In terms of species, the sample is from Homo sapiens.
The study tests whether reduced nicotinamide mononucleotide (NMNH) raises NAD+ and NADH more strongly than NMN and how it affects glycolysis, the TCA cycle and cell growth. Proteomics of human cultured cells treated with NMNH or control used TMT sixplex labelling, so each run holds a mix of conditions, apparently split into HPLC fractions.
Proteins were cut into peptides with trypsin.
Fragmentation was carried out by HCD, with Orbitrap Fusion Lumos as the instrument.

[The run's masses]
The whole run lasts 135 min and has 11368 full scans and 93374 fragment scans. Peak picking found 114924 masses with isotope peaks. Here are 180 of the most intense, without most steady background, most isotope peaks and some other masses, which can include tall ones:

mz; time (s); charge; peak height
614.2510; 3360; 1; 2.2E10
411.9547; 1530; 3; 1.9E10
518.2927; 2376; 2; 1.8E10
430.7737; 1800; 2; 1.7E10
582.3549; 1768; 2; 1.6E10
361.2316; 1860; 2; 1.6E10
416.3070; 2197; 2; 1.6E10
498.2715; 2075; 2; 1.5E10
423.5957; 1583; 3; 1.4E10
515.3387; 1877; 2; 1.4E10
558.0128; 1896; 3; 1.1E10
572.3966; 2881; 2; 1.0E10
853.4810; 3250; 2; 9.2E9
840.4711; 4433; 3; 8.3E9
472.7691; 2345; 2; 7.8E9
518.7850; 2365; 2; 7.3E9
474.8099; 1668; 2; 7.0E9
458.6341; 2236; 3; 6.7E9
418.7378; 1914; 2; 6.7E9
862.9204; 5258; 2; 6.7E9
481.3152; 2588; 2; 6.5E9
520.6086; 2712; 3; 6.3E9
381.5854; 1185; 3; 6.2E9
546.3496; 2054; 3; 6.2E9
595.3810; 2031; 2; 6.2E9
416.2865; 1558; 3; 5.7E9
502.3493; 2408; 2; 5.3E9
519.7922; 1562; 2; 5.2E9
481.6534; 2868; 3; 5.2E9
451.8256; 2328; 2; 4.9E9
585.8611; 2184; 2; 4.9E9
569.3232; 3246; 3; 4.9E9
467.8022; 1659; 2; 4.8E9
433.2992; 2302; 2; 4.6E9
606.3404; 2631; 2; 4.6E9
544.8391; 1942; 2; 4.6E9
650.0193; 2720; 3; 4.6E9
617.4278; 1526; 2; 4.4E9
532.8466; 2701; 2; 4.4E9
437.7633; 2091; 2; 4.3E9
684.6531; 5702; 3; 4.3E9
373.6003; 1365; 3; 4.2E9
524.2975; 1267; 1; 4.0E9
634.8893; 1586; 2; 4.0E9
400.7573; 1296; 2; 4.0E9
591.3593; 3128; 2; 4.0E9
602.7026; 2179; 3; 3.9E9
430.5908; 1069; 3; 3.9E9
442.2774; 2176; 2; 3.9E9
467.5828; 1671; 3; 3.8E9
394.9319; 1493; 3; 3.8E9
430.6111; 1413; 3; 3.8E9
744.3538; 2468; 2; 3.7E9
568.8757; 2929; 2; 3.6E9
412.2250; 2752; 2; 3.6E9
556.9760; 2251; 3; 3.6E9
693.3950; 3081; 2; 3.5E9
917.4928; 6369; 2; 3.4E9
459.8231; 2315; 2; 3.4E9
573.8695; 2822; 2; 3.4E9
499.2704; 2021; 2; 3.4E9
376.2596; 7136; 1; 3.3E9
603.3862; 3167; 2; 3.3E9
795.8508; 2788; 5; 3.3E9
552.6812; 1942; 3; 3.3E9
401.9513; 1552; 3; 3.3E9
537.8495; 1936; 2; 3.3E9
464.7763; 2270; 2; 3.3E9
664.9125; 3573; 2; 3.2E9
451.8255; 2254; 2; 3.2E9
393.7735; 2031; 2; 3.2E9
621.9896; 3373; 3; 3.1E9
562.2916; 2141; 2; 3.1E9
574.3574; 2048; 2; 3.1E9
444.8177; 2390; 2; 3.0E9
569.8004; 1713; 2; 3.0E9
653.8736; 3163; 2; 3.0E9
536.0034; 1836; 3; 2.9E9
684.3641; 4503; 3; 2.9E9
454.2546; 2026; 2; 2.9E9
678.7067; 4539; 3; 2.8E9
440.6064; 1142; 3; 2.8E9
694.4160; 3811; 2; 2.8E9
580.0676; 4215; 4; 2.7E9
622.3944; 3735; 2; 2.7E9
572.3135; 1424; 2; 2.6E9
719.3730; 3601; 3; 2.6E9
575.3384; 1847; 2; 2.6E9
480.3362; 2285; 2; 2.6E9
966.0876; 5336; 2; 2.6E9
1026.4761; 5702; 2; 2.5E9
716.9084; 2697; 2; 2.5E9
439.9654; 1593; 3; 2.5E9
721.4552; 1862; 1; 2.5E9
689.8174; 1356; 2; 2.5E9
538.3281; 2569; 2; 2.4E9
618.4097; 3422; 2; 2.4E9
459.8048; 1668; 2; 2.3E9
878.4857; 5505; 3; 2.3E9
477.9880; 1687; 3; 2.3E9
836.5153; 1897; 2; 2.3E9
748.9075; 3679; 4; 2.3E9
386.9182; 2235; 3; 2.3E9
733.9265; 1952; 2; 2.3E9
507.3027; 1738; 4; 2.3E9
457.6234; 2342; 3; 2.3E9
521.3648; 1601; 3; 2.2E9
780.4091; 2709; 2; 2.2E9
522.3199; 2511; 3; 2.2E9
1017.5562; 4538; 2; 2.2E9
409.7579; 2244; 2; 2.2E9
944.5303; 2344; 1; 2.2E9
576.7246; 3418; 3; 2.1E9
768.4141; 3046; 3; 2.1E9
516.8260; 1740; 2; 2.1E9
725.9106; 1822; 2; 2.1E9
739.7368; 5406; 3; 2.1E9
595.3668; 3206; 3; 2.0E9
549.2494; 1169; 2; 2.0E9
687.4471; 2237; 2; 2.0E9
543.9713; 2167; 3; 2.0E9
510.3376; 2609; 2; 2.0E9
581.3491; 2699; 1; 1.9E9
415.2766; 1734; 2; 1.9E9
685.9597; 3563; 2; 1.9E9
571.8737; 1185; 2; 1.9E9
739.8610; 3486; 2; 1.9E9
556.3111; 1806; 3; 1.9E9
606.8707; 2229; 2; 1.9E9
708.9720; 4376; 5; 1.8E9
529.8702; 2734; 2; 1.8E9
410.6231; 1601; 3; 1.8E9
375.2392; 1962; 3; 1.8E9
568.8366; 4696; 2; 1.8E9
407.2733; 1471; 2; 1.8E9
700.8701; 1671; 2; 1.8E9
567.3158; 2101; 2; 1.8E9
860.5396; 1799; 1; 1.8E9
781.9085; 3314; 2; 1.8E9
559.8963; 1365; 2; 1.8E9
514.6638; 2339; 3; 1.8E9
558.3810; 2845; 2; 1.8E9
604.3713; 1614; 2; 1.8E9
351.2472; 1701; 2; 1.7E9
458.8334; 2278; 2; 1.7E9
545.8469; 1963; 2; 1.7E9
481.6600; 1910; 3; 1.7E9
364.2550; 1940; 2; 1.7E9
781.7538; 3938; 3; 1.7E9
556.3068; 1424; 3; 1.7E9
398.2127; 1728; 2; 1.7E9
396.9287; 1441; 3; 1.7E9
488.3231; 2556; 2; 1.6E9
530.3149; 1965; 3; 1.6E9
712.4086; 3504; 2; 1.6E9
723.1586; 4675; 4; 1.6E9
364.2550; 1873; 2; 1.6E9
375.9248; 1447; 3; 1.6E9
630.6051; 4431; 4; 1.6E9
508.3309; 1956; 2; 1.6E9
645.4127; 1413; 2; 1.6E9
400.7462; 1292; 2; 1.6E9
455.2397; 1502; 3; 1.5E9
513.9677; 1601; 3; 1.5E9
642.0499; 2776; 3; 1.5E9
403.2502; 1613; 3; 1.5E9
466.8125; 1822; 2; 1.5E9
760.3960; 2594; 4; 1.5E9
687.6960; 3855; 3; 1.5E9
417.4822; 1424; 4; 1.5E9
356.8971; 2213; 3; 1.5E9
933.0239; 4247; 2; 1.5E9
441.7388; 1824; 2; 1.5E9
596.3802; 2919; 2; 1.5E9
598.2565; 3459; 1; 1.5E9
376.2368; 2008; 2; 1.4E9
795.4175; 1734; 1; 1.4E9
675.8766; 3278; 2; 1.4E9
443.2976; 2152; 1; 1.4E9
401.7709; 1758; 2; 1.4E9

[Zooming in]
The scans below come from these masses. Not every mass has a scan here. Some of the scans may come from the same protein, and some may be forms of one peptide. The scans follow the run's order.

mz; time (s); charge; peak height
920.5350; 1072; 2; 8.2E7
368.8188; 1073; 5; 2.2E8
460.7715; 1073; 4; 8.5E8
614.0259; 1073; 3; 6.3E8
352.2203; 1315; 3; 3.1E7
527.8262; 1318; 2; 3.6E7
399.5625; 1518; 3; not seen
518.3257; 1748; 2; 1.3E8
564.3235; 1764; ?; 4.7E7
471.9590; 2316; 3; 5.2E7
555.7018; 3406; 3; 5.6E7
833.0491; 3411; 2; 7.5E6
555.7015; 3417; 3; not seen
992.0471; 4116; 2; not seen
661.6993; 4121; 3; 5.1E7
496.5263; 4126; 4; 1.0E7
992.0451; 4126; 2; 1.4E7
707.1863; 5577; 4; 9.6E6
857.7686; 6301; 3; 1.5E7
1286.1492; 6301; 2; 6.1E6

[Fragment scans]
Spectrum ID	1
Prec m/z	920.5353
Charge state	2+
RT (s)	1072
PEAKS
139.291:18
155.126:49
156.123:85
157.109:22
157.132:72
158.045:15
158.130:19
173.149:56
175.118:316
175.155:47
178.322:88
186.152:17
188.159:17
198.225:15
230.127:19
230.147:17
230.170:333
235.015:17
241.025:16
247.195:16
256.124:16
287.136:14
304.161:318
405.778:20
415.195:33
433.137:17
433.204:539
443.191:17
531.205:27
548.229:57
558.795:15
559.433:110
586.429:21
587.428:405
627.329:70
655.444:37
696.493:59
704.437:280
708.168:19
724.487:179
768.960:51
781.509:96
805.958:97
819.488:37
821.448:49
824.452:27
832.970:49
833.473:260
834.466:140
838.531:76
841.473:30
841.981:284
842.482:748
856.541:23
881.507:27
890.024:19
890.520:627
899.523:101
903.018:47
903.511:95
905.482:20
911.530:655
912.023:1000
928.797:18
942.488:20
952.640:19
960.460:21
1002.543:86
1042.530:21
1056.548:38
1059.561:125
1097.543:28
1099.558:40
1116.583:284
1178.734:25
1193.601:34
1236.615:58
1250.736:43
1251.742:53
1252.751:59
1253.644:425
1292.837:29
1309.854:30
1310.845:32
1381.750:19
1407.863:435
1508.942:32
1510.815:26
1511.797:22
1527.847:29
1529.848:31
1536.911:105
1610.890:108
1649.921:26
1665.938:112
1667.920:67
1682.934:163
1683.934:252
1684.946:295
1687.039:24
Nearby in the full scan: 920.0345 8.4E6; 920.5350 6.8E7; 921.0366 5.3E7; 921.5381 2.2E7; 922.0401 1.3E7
What it could be:
1) [+229.1629]-K[+229.1629]HGGPK[+229.1629]DEER 99%
From: Superoxide dismutase [Cu-Zn] (SOD1, P00441)
Assignments: y1-H2O+ = 157.109; y1+ = 175.118; whole tag = 230.170; y2-NH3+ = 287.136; y2+ = 304.161; y3-H2O+ = 415.195; y3+ = 433.204; y4-NH3+ = 531.205; y4+ = 548.229; y8++ = 558.795; a1+ = 559.433; b1+ = 587.428; y9++ = 627.329; a2+ = 696.493; b7++ = 704.437; b2+ = 724.487; b8++ = 768.960; b3+ = 781.509; b9++ = 833.473; b4+ = 838.531; y5+ = 905.482; precursor-H2O++ = 911.530; precursor-NH3++ = 912.023; y6+ = 1002.543; y7-NH3+ = 1042.530; y7+ = 1059.561; y8-NH3+ = 1099.558; y8+ = 1116.583; y9-NH3+ = 1236.615; y9+ = 1253.644; b6+ = 1292.837; b7+ = 1407.863; b8+ = 1536.911; b9+ = 1665.938

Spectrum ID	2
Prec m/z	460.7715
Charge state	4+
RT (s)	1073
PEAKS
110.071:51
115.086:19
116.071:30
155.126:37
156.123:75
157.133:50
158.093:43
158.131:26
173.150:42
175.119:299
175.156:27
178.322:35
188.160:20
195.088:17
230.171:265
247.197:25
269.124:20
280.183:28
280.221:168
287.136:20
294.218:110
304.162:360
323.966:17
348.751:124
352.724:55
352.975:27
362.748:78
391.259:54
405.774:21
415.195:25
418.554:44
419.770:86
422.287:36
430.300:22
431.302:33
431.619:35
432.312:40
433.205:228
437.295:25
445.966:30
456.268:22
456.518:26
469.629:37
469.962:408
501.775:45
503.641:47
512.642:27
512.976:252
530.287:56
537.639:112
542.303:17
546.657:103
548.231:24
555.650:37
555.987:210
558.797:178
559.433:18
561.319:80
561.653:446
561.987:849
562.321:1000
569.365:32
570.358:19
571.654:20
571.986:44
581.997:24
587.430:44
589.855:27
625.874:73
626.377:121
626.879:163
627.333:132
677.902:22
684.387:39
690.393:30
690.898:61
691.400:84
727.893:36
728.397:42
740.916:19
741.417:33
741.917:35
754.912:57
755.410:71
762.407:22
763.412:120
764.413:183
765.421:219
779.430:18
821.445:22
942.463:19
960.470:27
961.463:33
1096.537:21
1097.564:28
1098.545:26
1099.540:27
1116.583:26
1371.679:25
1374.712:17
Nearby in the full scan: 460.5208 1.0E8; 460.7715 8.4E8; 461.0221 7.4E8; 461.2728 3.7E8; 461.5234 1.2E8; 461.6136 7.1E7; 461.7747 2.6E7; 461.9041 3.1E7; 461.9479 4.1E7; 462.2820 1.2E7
The same neutral mass as scan 1, in a different charge state and at about the same time. Shared peaks include that scan's b1+, y1+, y2+, y3+, y4+, y8+, y8++ and y9++.
What it could be:
1) [+229.1629]-K[+229.1629]HGGPK[+229.1629]DEER 99%
From: Superoxide dismutase [Cu-Zn] (SOD1, P00441)
Assignments: immonium H = 110.071; y1-NH3+ = 158.093; y1+ = 175.119; whole tag = 230.171; b4+++ = 280.183; y2-NH3+ = 287.136; b1++ = 294.218; y2+ = 304.162; b2++ = 362.748; b3++ = 391.259; y3-H2O+ = 415.195; y9+++ = 418.554; b4++ = 419.770; b6+++ = 431.619; y3+ = 433.205; precursor-H2O++++ = 456.268; precursor-NH3++++ = 456.518; b7+++ = 469.962; y6++ = 501.775; b8+++ = 512.976; y7++ = 530.287; y4+ = 548.231; b9+++ = 555.987; y8++ = 558.797; a1+ = 559.433; internal-GGPK[+229.1629] = 569.365; b1+ = 587.430; y9++ = 627.333; y8+ = 1116.583

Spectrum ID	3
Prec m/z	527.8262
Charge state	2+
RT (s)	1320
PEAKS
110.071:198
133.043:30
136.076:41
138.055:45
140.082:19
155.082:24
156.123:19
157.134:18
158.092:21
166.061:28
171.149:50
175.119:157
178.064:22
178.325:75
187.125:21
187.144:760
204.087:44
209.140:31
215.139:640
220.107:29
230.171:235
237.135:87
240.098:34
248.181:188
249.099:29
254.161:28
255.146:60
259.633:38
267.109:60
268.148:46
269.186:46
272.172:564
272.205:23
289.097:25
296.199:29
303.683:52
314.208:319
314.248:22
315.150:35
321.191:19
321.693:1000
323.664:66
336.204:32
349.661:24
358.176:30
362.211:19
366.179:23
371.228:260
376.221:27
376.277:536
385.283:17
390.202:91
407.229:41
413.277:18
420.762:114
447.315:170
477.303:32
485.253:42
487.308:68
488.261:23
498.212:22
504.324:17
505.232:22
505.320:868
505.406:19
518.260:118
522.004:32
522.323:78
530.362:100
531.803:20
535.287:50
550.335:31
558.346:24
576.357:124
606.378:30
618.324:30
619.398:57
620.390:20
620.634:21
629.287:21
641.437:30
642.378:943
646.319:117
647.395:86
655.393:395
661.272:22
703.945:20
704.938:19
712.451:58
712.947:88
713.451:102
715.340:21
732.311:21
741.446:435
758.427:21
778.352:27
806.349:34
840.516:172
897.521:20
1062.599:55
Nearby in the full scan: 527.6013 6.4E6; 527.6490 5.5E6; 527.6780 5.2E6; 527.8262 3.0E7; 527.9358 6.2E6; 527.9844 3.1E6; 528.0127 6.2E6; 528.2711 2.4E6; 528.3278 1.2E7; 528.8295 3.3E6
What it could be:
1) TLVVHEK[+229.1629] 99%
From: Superoxide dismutase [Cu-Zn] (SOD1, P00441)
Assignments: immonium H = 110.071; a2+ = 187.144; internal-VH-CO = 209.140; b2+ = 215.139; whole tag = 230.171; internal-VH = 237.135; internal-HE-H2O = 249.099; internal-HE = 267.109; b3-H2O+ = 296.199; b3+ = 314.208; internal-VVH = 336.204; internal-VHE = 366.179; y4++ = 371.228; y1+ = 376.277; a4+ = 385.283; b4+ = 413.277; y5++ = 420.762; y6++ = 477.303; y2-H2O+ = 487.308; y2+ = 505.320; b5+ = 550.335; y3+ = 642.378; y4+ = 741.446; y5+ = 840.516

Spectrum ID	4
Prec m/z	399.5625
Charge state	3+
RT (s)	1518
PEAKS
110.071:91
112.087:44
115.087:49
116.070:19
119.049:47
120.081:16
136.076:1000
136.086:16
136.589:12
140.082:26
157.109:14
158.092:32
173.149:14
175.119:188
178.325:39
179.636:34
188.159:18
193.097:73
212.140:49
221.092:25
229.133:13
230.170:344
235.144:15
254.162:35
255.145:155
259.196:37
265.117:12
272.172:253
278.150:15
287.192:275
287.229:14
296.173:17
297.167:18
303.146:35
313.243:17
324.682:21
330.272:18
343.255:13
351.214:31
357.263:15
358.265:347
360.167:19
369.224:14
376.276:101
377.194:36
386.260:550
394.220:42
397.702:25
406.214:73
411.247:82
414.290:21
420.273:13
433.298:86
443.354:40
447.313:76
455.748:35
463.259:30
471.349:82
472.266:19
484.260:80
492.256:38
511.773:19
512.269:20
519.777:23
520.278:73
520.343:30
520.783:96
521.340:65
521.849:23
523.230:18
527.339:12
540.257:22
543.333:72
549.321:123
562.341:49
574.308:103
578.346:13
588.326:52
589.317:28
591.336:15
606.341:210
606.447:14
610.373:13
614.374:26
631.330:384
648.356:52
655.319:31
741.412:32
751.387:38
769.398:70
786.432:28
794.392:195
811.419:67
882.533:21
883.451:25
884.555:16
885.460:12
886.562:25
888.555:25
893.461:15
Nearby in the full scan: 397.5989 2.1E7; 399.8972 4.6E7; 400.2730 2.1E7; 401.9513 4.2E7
What it could be:
1) [+229.1629]-GVYGYRPR 99%
From: 2-oxoadipate dehydrogenase complex component E1 (DHTKD1, Q96HY7)
Assignments: immonium R-NH3 = 112.087; immonium Y = 136.076; y2++ = 136.589; y1-H2O+ = 157.109; y1-NH3+ = 158.092; y1+ = 175.119; internal-YG-CO = 193.097; internal-YG = 221.092; whole tag = 230.170; y2-H2O+ = 254.162; y2-NH3+ = 255.145; a1+ = 259.196; y2+ = 272.172; b1+ = 287.192; y4++ = 296.173; y5++ = 324.682; a2+ = 358.265; internal-GYR = 377.194; b2+ = 386.260; y6-NH3++ = 397.702; y6++ = 406.214; y3-NH3+ = 411.247; y7++ = 455.748; b6++ = 463.259; internal-YGYR = 540.257; b3+ = 549.321; y4-NH3+ = 574.308; a4+ = 578.346; y4+ = 591.336; b4+ = 606.341; y5-NH3+ = 631.330; y5+ = 648.356; y6-NH3+ = 794.392; y6+ = 811.419; y7-NH3+ = 893.461

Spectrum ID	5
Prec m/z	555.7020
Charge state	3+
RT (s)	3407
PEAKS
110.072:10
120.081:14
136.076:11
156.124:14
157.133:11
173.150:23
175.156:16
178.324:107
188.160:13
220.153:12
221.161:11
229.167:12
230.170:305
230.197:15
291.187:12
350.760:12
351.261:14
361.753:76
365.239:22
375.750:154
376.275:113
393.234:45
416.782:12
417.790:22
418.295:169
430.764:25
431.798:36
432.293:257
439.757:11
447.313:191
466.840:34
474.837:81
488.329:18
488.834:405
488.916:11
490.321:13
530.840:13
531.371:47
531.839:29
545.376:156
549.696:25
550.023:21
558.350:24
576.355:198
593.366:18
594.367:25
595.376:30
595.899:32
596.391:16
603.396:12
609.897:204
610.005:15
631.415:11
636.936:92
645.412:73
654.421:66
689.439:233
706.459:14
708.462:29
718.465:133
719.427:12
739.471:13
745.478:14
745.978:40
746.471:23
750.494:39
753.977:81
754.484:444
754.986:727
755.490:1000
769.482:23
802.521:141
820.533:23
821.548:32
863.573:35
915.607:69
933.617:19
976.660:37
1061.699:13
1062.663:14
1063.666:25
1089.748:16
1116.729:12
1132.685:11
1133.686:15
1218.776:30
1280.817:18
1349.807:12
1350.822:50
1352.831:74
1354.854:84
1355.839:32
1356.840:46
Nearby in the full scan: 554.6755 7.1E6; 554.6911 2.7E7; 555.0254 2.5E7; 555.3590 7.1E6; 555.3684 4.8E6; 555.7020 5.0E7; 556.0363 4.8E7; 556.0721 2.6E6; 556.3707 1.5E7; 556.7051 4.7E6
What it could be:
1) [+229.1629]-YK[+229.1629]ILLEAK[+229.1629] 99%
From: Kynureninase (KYNU, Q16719)
Assignments: immonium Y = 136.076; whole tag = 230.170; a1+ = 365.239; b2++ = 375.750; y1+ = 376.275; b1+ = 393.234; b3++ = 432.293; y2+ = 447.313; b4++ = 488.834; b5++ = 545.376; precursor-H2O+++ = 549.696; precursor-NH3+++ = 550.023; y3-H2O+ = 558.350; y3+ = 576.355; b6++ = 609.897; y7++ = 636.936; b7++ = 645.412; y4+ = 689.439; b2+ = 750.494; y5+ = 802.521; b3+ = 863.573; y6+ = 915.607; b4+ = 976.660; b5+ = 1089.748; b6+ = 1218.776

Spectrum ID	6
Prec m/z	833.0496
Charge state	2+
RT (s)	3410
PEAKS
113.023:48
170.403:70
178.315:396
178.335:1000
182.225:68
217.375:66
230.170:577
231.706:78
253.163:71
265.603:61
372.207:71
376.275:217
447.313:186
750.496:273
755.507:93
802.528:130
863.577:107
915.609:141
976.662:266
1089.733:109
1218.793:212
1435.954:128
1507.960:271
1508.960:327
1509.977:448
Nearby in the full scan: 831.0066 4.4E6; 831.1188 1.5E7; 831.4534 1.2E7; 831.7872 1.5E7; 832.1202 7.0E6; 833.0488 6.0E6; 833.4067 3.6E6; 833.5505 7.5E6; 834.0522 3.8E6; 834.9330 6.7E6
Same neutral mass as scan 5, in a different charge state and at about the same time. Shared peaks include scan 5's b3+, b4+, b5+, b6+, y1+, y2+, y5+ and y6+.
What it could be:
1) [+229.1629]-YK[+229.1629]ILLEAK[+229.1629] 99%
From: Kynureninase (KYNU, Q16719)
Assignments: whole tag = 230.170; y1+ = 376.275; y2+ = 447.313; b2+ = 750.496; y5+ = 802.528; b3+ = 863.577; y6+ = 915.609; b4+ = 976.662; b5+ = 1089.733; b6+ = 1218.793

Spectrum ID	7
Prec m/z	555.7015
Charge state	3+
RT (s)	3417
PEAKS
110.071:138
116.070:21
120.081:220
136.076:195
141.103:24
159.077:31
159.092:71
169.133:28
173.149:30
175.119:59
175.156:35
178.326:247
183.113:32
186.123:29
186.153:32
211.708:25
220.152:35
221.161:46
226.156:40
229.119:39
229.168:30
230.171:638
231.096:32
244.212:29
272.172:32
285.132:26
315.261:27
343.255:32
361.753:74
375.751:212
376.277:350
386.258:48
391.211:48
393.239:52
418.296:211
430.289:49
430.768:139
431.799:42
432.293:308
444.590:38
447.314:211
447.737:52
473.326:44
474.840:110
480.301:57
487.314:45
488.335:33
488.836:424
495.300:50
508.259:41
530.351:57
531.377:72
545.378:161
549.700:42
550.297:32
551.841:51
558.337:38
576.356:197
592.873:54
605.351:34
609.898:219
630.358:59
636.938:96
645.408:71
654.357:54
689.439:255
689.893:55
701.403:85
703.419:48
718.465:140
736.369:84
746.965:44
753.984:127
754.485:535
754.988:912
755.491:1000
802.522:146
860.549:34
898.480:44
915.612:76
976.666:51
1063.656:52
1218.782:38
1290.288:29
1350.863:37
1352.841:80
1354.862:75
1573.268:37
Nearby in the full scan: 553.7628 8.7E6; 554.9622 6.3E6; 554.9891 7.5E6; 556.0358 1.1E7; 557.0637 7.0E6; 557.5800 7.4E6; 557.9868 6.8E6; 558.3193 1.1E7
Same precursor as scan 5 and at about the same time. Shared peaks include scan 5's b7++, y1+, y2+, y3+, y4+, y5+, y6+ and y7++.
What it could be:
1) [+229.1629]-YK[+229.1629]ILLEAK[+229.1629] 99%
From: Kynureninase (KYNU, Q16719)
Assignments: immonium Y = 136.076; whole tag = 230.171; b2++ = 375.751; y1+ = 376.277; b1+ = 393.239; y2-NH3+ = 430.289; b3++ = 432.293; y2+ = 447.314; b4++ = 488.836; b5++ = 545.378; precursor-H2O+++ = 549.700; y3+ = 576.356; b6++ = 609.898; y7++ = 636.938; b7++ = 645.408; y4+ = 689.439; y5+ = 802.522; y6+ = 915.612; b4+ = 976.666; b6+ = 1218.782

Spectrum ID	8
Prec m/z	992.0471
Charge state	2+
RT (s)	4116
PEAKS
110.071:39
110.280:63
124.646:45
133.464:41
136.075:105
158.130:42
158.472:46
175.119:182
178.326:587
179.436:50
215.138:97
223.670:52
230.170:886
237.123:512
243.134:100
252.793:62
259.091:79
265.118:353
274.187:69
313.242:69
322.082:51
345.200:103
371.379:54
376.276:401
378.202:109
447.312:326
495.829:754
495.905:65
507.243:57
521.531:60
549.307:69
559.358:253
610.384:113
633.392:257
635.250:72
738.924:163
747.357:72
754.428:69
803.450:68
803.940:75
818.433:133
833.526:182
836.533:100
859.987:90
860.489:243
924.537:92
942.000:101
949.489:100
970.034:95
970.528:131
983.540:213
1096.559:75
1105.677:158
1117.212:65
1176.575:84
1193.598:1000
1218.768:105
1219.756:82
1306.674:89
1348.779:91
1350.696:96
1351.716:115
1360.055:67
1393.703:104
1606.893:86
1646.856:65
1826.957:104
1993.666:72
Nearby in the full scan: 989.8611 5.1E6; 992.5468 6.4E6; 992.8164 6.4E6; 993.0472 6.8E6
What it could be:
1) TYLEEELDK[+229.1629]WAK[+229.1629] 99%
From: Kynureninase (KYNU, Q16719)
Assignments: immonium Y = 136.075; whole tag = 230.170; a2+ = 237.123; b2+ = 265.118; y1+ = 376.276; b3+ = 378.202; y2+ = 447.312; b4+ = 507.243; y3+ = 633.392; y8++ = 738.924; y9++ = 803.450; y10++ = 859.987; precursor-NH3++ = 983.540; y5+ = 1105.677; y6+ = 1218.768; b9+ = 1350.696

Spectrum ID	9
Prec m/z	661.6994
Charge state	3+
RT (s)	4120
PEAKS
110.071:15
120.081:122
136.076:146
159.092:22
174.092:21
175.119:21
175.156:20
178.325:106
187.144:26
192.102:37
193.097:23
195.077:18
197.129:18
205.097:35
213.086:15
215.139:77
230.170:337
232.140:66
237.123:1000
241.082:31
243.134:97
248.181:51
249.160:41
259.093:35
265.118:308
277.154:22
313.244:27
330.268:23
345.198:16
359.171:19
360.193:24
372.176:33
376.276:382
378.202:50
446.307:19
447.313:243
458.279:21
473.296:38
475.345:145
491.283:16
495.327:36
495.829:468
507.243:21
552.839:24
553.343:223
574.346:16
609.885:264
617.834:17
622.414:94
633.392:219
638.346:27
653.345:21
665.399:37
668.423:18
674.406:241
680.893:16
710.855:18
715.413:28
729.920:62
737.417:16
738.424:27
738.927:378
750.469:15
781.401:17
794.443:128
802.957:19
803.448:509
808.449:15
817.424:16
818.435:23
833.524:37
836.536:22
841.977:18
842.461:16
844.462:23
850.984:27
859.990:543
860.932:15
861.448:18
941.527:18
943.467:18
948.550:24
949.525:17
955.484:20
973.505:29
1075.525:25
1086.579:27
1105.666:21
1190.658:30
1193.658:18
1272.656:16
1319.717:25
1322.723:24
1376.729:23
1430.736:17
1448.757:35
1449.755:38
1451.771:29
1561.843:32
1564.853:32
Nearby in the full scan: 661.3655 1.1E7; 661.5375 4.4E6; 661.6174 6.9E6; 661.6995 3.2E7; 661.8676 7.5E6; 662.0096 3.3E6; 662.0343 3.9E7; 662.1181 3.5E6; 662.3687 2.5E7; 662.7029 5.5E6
The same neutral mass as scan 8, in a different charge state and at about the same time. Shared peaks include that scan's b3+, b4+, y1+, y2+, y3+, y8++, y9++ and y10++.
What it could be:
1) TYLEEELDK[+229.1629]WAK[+229.1629] 99%
From: Kynureninase (KYNU, Q16719)
Assignments: immonium Y = 136.076; immonium W = 159.092; internal-LE-CO = 215.139; whole tag = 230.170; a2+ = 237.123; internal-EE-H2O = 241.082; internal-LE = 243.134; internal-YL-CO = 249.160; internal-EE = 259.093; b2+ = 265.118; internal-YL = 277.154; b3-H2O+ = 360.193; internal-LEE = 372.176; y1+ = 376.276; b3+ = 378.202; y2+ = 447.313; y4++ = 495.829; b4+ = 507.243; y5++ = 553.343; y6++ = 609.885; y3+ = 633.392; y7-H2O++ = 665.399; y7++ = 674.406; y8-H2O++ = 729.920; y8++ = 738.927; y9-H2O++ = 794.443; y9++ = 803.448; y10-H2O++ = 850.984; y10++ = 859.990; y11++ = 941.527

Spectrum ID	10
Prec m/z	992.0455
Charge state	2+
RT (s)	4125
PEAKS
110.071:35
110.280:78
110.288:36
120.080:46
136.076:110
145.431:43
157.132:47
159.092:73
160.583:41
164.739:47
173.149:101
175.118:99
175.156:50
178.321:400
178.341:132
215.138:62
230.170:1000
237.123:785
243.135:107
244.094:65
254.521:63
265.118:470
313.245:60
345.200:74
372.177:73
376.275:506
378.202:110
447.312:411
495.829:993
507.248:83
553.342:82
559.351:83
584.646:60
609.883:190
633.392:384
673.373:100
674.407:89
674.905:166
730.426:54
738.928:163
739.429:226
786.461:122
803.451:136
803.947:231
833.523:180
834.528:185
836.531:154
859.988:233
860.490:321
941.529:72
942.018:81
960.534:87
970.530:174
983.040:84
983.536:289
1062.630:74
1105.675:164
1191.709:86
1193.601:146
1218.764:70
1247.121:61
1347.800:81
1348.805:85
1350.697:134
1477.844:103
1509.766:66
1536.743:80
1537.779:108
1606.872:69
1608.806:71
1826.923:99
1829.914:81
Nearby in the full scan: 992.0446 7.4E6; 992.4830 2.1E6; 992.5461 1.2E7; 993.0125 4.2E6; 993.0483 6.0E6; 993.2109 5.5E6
Same neutral mass as scan 9, at another charge and at about the same time. Shared peaks include scan 9's y2+, y3+, y6++, y7++, y8++, y9++, y10++ and y11++.
What it could be:
1) TYLEEELDK[+229.1629]WAK[+229.1629] 99%
From: Kynureninase (KYNU, Q16719)
Assignments: immonium Y = 136.076; immonium W = 159.092; internal-LE-CO = 215.138; whole tag = 230.170; a2+ = 237.123; internal-LE = 243.135; b2+ = 265.118; internal-LEE = 372.177; y1+ = 376.275; b3+ = 378.202; y2+ = 447.312; b4+ = 507.248; y6++ = 609.883; y3+ = 633.392; y7++ = 674.407; y8++ = 738.928; y8++ isotope = 739.429; y9++ = 803.451; y9++ isotope = 803.947; y10++ = 859.988; y10++ isotope = 860.490; y11++ = 941.529; precursor-H2O++ = 983.040; precursor-NH3++ = 983.536; y5+ = 1105.675; y6+ = 1218.764; y7+ = 1347.800; y7+ isotope = 1348.805; b9+ = 1350.697

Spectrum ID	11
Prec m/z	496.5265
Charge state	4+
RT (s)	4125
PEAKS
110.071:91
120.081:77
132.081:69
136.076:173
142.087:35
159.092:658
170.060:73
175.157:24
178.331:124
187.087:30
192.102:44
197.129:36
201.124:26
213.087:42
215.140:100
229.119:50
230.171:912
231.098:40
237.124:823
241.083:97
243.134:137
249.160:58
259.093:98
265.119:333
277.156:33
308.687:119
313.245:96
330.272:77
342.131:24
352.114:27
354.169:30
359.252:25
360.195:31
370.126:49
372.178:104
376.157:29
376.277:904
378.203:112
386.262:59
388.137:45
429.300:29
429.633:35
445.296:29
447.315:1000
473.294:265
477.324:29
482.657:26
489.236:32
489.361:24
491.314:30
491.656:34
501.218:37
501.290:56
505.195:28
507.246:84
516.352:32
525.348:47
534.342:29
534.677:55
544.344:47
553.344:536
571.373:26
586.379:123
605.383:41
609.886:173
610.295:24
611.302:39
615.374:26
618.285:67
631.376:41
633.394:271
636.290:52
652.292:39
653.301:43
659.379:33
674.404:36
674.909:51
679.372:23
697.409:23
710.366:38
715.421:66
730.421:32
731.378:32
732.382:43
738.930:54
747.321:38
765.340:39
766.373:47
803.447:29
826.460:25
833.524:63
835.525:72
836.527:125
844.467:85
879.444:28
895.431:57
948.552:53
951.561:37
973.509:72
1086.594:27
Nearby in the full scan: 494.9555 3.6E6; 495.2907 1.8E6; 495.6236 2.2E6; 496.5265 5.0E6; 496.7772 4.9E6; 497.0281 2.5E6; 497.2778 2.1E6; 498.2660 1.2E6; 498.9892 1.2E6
The same neutral mass as scan 10, at another charge and at about the same time. Recurring here: scan 10's b4+, y1+, y2+, y3+, y6++, y7++, y8++ and y9++.
What it could be:
1) TYLEEELDK[+229.1629]WAK[+229.1629] 99%
From: Kynureninase (KYNU, Q16719)
Assignments: immonium Y = 136.076; immonium W = 159.092; internal-LD-CO = 201.124; internal-LE-CO = 215.140; internal-LD = 229.119; whole tag = 230.171; internal-EE-CO = 231.098; a2+ = 237.124; internal-EE-H2O = 241.083; internal-LE = 243.134; internal-YL-CO = 249.160; internal-EE = 259.093; b2+ = 265.119; internal-YL = 277.156; y3-NH3++ = 308.687; internal-LEE-H2O = 354.169; y1-NH3+ = 359.252; b3-H2O+ = 360.195; internal-EEE-H2O = 370.126; internal-LEE = 372.178; y1+ = 376.277; b3+ = 378.203; internal-EEE = 388.137; internal-DK[+229.1629]-CO = 445.296; y2+ = 447.315; internal-DK[+229.1629] = 473.294; b4-H2O+ = 489.236; internal-LEEE = 501.218; b4+ = 507.246; y5-H2O++ = 544.344; y5++ = 553.344; internal-LDK[+229.1629] = 586.379; y6++ = 609.886; b5-H2O+ = 618.285; y3+ = 633.394; b5+ = 636.290; y7++ = 674.404; y7++ isotope = 674.909; internal-ELDK[+229.1629] = 715.421; y8-NH3++ = 730.421; y8++ = 738.930; b6-H2O+ = 747.321; y9++ = 803.447

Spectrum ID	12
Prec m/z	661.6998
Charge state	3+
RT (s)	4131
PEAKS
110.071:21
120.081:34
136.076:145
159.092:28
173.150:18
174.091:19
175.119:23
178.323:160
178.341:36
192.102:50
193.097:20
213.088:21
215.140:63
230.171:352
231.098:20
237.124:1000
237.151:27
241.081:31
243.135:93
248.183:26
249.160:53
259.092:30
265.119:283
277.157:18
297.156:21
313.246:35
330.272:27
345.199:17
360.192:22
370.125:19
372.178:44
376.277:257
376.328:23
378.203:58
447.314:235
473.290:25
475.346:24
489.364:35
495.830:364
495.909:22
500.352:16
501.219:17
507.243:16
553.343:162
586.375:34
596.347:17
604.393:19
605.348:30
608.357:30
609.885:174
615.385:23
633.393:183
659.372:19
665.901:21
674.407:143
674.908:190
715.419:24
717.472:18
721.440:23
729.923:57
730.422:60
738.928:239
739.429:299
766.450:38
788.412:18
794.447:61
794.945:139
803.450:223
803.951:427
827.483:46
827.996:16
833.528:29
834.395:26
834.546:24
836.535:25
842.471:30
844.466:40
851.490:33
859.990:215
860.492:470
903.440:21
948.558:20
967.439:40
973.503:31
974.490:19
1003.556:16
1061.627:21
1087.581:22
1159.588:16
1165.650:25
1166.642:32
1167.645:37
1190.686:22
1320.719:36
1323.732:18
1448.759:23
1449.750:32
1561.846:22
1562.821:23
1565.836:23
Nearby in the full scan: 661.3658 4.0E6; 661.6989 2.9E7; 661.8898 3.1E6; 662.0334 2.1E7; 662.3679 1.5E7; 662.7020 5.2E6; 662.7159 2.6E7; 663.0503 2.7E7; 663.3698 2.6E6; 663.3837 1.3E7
The same neutral mass as scan 11, in a different charge state and at about the same time. Shared peaks include that scan's y1+, y2+, y3+, y5++, y6++, y7++, y8++ and y9++.
What it could be:
1) TYLEEELDK[+229.1629]WAK[+229.1629] 99%
From: Kynureninase (KYNU, Q16719)
Assignments: immonium Y = 136.076; immonium W = 159.092; internal-LE-CO = 215.140; whole tag = 230.171; internal-EE-CO = 231.098; a2+ = 237.124; internal-EE-H2O = 241.081; internal-LE = 243.135; internal-YL-CO = 249.160; internal-EE = 259.092; b2+ = 265.119; internal-YL = 277.157; b3-H2O+ = 360.192; internal-LEE = 372.178; y1+ = 376.277; b3+ = 378.203; y2+ = 447.314; internal-DK[+229.1629] = 473.290; y4++ = 495.830; internal-LEEE = 501.219; b4+ = 507.243; y5++ = 553.343; internal-LDK[+229.1629] = 586.375; y6++ = 609.885; y3-H2O+ = 615.385; y3+ = 633.393; internal-DK[+229.1629]W = 659.372; y7++ = 674.407; y7++ isotope = 674.908; internal-ELDK[+229.1629] = 715.419; y8-H2O++ = 729.923; y8-NH3++ = 730.422; y8++ = 738.928; y8++ isotope = 739.429; y9-H2O++ = 794.447; y9++ = 803.450; y9++ isotope = 803.951; y10++ = 859.990

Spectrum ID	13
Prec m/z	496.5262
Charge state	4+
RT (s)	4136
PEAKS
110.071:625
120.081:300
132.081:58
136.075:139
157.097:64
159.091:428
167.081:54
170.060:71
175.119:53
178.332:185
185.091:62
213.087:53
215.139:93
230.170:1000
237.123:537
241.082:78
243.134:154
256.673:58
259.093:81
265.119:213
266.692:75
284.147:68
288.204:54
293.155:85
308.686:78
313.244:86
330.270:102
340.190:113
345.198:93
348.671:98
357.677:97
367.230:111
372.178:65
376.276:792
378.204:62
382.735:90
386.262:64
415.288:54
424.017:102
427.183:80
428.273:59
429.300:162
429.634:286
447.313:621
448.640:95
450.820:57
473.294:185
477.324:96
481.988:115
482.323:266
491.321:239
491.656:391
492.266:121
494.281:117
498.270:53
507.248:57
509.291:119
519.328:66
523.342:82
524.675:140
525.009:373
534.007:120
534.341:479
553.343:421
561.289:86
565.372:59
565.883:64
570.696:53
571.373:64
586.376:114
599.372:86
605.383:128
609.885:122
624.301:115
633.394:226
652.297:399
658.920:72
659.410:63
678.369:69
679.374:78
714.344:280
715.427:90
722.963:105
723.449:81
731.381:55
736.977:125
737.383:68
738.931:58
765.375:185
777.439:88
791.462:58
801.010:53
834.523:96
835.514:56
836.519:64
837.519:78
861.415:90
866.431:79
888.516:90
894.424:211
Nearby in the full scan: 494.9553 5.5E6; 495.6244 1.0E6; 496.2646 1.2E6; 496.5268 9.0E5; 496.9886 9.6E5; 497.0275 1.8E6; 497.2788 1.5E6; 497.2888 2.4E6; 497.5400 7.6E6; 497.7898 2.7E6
Same neutral mass as scan 9, in a different charge state and at about the same time. Recurring here: that scan's b3+, b4+, y1+, y2+, y3+, y5++, y6++ and y8++.
What it could be:
1) TYLEEELDK[+229.1629]WAK[+229.1629] 99%
From: Kynureninase (KYNU, Q16719)
Assignments: immonium Y = 136.075; immonium W = 159.091; whole tag = 230.170; a2+ = 237.123; b2+ = 265.119; y3-NH3++ = 308.686; internal-LEE = 372.178; y1+ = 376.276; b3+ = 378.204; y2-H2O+ = 429.300; y2+ = 447.313; precursor-NH3++++ = 492.266; b4+ = 507.248; y5++ = 553.343; internal-LDK[+229.1629] = 586.376; y6++ = 609.885; y3+ = 633.394; y8++ = 738.931

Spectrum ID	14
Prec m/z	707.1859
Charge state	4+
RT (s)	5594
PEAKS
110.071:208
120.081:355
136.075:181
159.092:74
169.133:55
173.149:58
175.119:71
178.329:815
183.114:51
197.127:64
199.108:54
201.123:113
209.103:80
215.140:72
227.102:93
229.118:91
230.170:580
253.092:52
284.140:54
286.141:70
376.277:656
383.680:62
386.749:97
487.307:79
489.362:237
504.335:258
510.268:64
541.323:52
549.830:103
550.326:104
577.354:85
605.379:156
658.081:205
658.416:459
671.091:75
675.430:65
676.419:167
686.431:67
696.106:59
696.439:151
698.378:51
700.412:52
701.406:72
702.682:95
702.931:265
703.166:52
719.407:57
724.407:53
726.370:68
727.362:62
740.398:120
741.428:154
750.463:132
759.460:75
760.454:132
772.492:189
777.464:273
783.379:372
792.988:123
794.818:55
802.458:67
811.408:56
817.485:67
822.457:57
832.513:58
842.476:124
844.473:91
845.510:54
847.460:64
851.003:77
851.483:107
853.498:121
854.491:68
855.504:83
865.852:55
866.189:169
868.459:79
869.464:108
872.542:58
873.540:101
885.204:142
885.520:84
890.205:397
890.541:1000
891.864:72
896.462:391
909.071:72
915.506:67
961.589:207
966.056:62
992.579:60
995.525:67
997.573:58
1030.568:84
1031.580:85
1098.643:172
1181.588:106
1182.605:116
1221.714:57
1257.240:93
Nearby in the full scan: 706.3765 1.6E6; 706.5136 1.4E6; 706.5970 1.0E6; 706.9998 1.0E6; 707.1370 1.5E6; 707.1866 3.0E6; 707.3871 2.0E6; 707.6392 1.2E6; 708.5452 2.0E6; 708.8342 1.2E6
What it could be: no confident match

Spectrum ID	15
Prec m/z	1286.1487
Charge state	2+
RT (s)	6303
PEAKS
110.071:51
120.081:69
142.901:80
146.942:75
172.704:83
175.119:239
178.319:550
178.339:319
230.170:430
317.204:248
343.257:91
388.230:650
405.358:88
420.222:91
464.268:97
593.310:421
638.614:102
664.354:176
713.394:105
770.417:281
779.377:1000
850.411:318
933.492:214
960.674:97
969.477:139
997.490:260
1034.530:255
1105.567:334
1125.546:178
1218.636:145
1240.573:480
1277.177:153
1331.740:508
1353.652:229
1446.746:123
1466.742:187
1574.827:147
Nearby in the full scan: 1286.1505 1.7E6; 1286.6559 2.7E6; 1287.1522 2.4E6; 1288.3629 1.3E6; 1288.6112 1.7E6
What it could be:
1) [+229.1629]-SFEADAFQDLLATYGPLDNVR 99%
From: N-acetylglucosamine-6-phosphate deacetylase (AMDHD2, Q9Y303)
Assignments: immonium F = 120.081; y1+ = 175.119; whole tag = 230.170; b1+ = 317.204; y3+ = 388.230; b2+ = 464.268; b3+ = 593.310; b4+ = 664.354; y6+ = 713.394; y7+ = 770.417; b5+ = 779.377; b6+ = 850.411; y8+ = 933.492; b7+ = 997.490; y9+ = 1034.530; y10+ = 1105.567; b8+ = 1125.546; y11+ = 1218.636; b9+ = 1240.573; y12+ = 1331.740; b10+ = 1353.652; y13+ = 1446.746; b11+ = 1466.742; y14+ = 1574.827

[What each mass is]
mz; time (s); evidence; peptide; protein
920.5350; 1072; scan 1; [+229.1629]-K[+229.1629]HGGPK[+229.1629]DEER; SOD1
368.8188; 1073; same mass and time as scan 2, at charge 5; [+229.1629]-K[+229.1629]HGGPK[+229.1629]DEER; SOD1
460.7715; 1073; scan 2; [+229.1629]-K[+229.1629]HGGPK[+229.1629]DEER; SOD1
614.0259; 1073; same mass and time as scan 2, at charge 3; [+229.1629]-K[+229.1629]HGGPK[+229.1629]DEER; SOD1
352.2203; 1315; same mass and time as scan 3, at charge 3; TLVVHEK[+229.1629]; SOD1
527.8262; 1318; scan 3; TLVVHEK[+229.1629]; SOD1
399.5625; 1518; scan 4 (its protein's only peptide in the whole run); [+229.1629]-GVYGYRPR; DHTKD1 (rests on one peptide)
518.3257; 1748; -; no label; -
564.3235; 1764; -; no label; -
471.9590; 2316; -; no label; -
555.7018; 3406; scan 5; [+229.1629]-YK[+229.1629]ILLEAK[+229.1629]; KYNU
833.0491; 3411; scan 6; [+229.1629]-YK[+229.1629]ILLEAK[+229.1629]; KYNU
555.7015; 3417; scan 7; [+229.1629]-YK[+229.1629]ILLEAK[+229.1629]; KYNU
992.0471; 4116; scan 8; TYLEEELDK[+229.1629]WAK[+229.1629]; KYNU
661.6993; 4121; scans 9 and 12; TYLEEELDK[+229.1629]WAK[+229.1629]; KYNU
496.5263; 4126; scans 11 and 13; TYLEEELDK[+229.1629]WAK[+229.1629]; KYNU
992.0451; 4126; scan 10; TYLEEELDK[+229.1629]WAK[+229.1629]; KYNU
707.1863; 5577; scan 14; no label; -
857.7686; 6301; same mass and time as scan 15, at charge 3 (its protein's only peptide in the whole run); [+229.1629]-SFEADAFQDLLATYGPLDNVR; AMDHD2 (rests on one peptide)
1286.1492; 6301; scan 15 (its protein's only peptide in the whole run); [+229.1629]-SFEADAFQDLLATYGPLDNVR; AMDHD2 (rests on one peptide)

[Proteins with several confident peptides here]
- Scans 1, 2 and 3: 2 peptides of Superoxide dismutase [Cu-Zn] (SOD1, P00441). These scans cover residues 71-80 and 117-123 of its 154 residues.
- Scans 5, 6, 7, 8, 9, 10, 11, 12 and 13: 2 peptides of Kynureninase (KYNU, Q16719). These scans cover residues 85-96 and 156-163 of its 465 residues.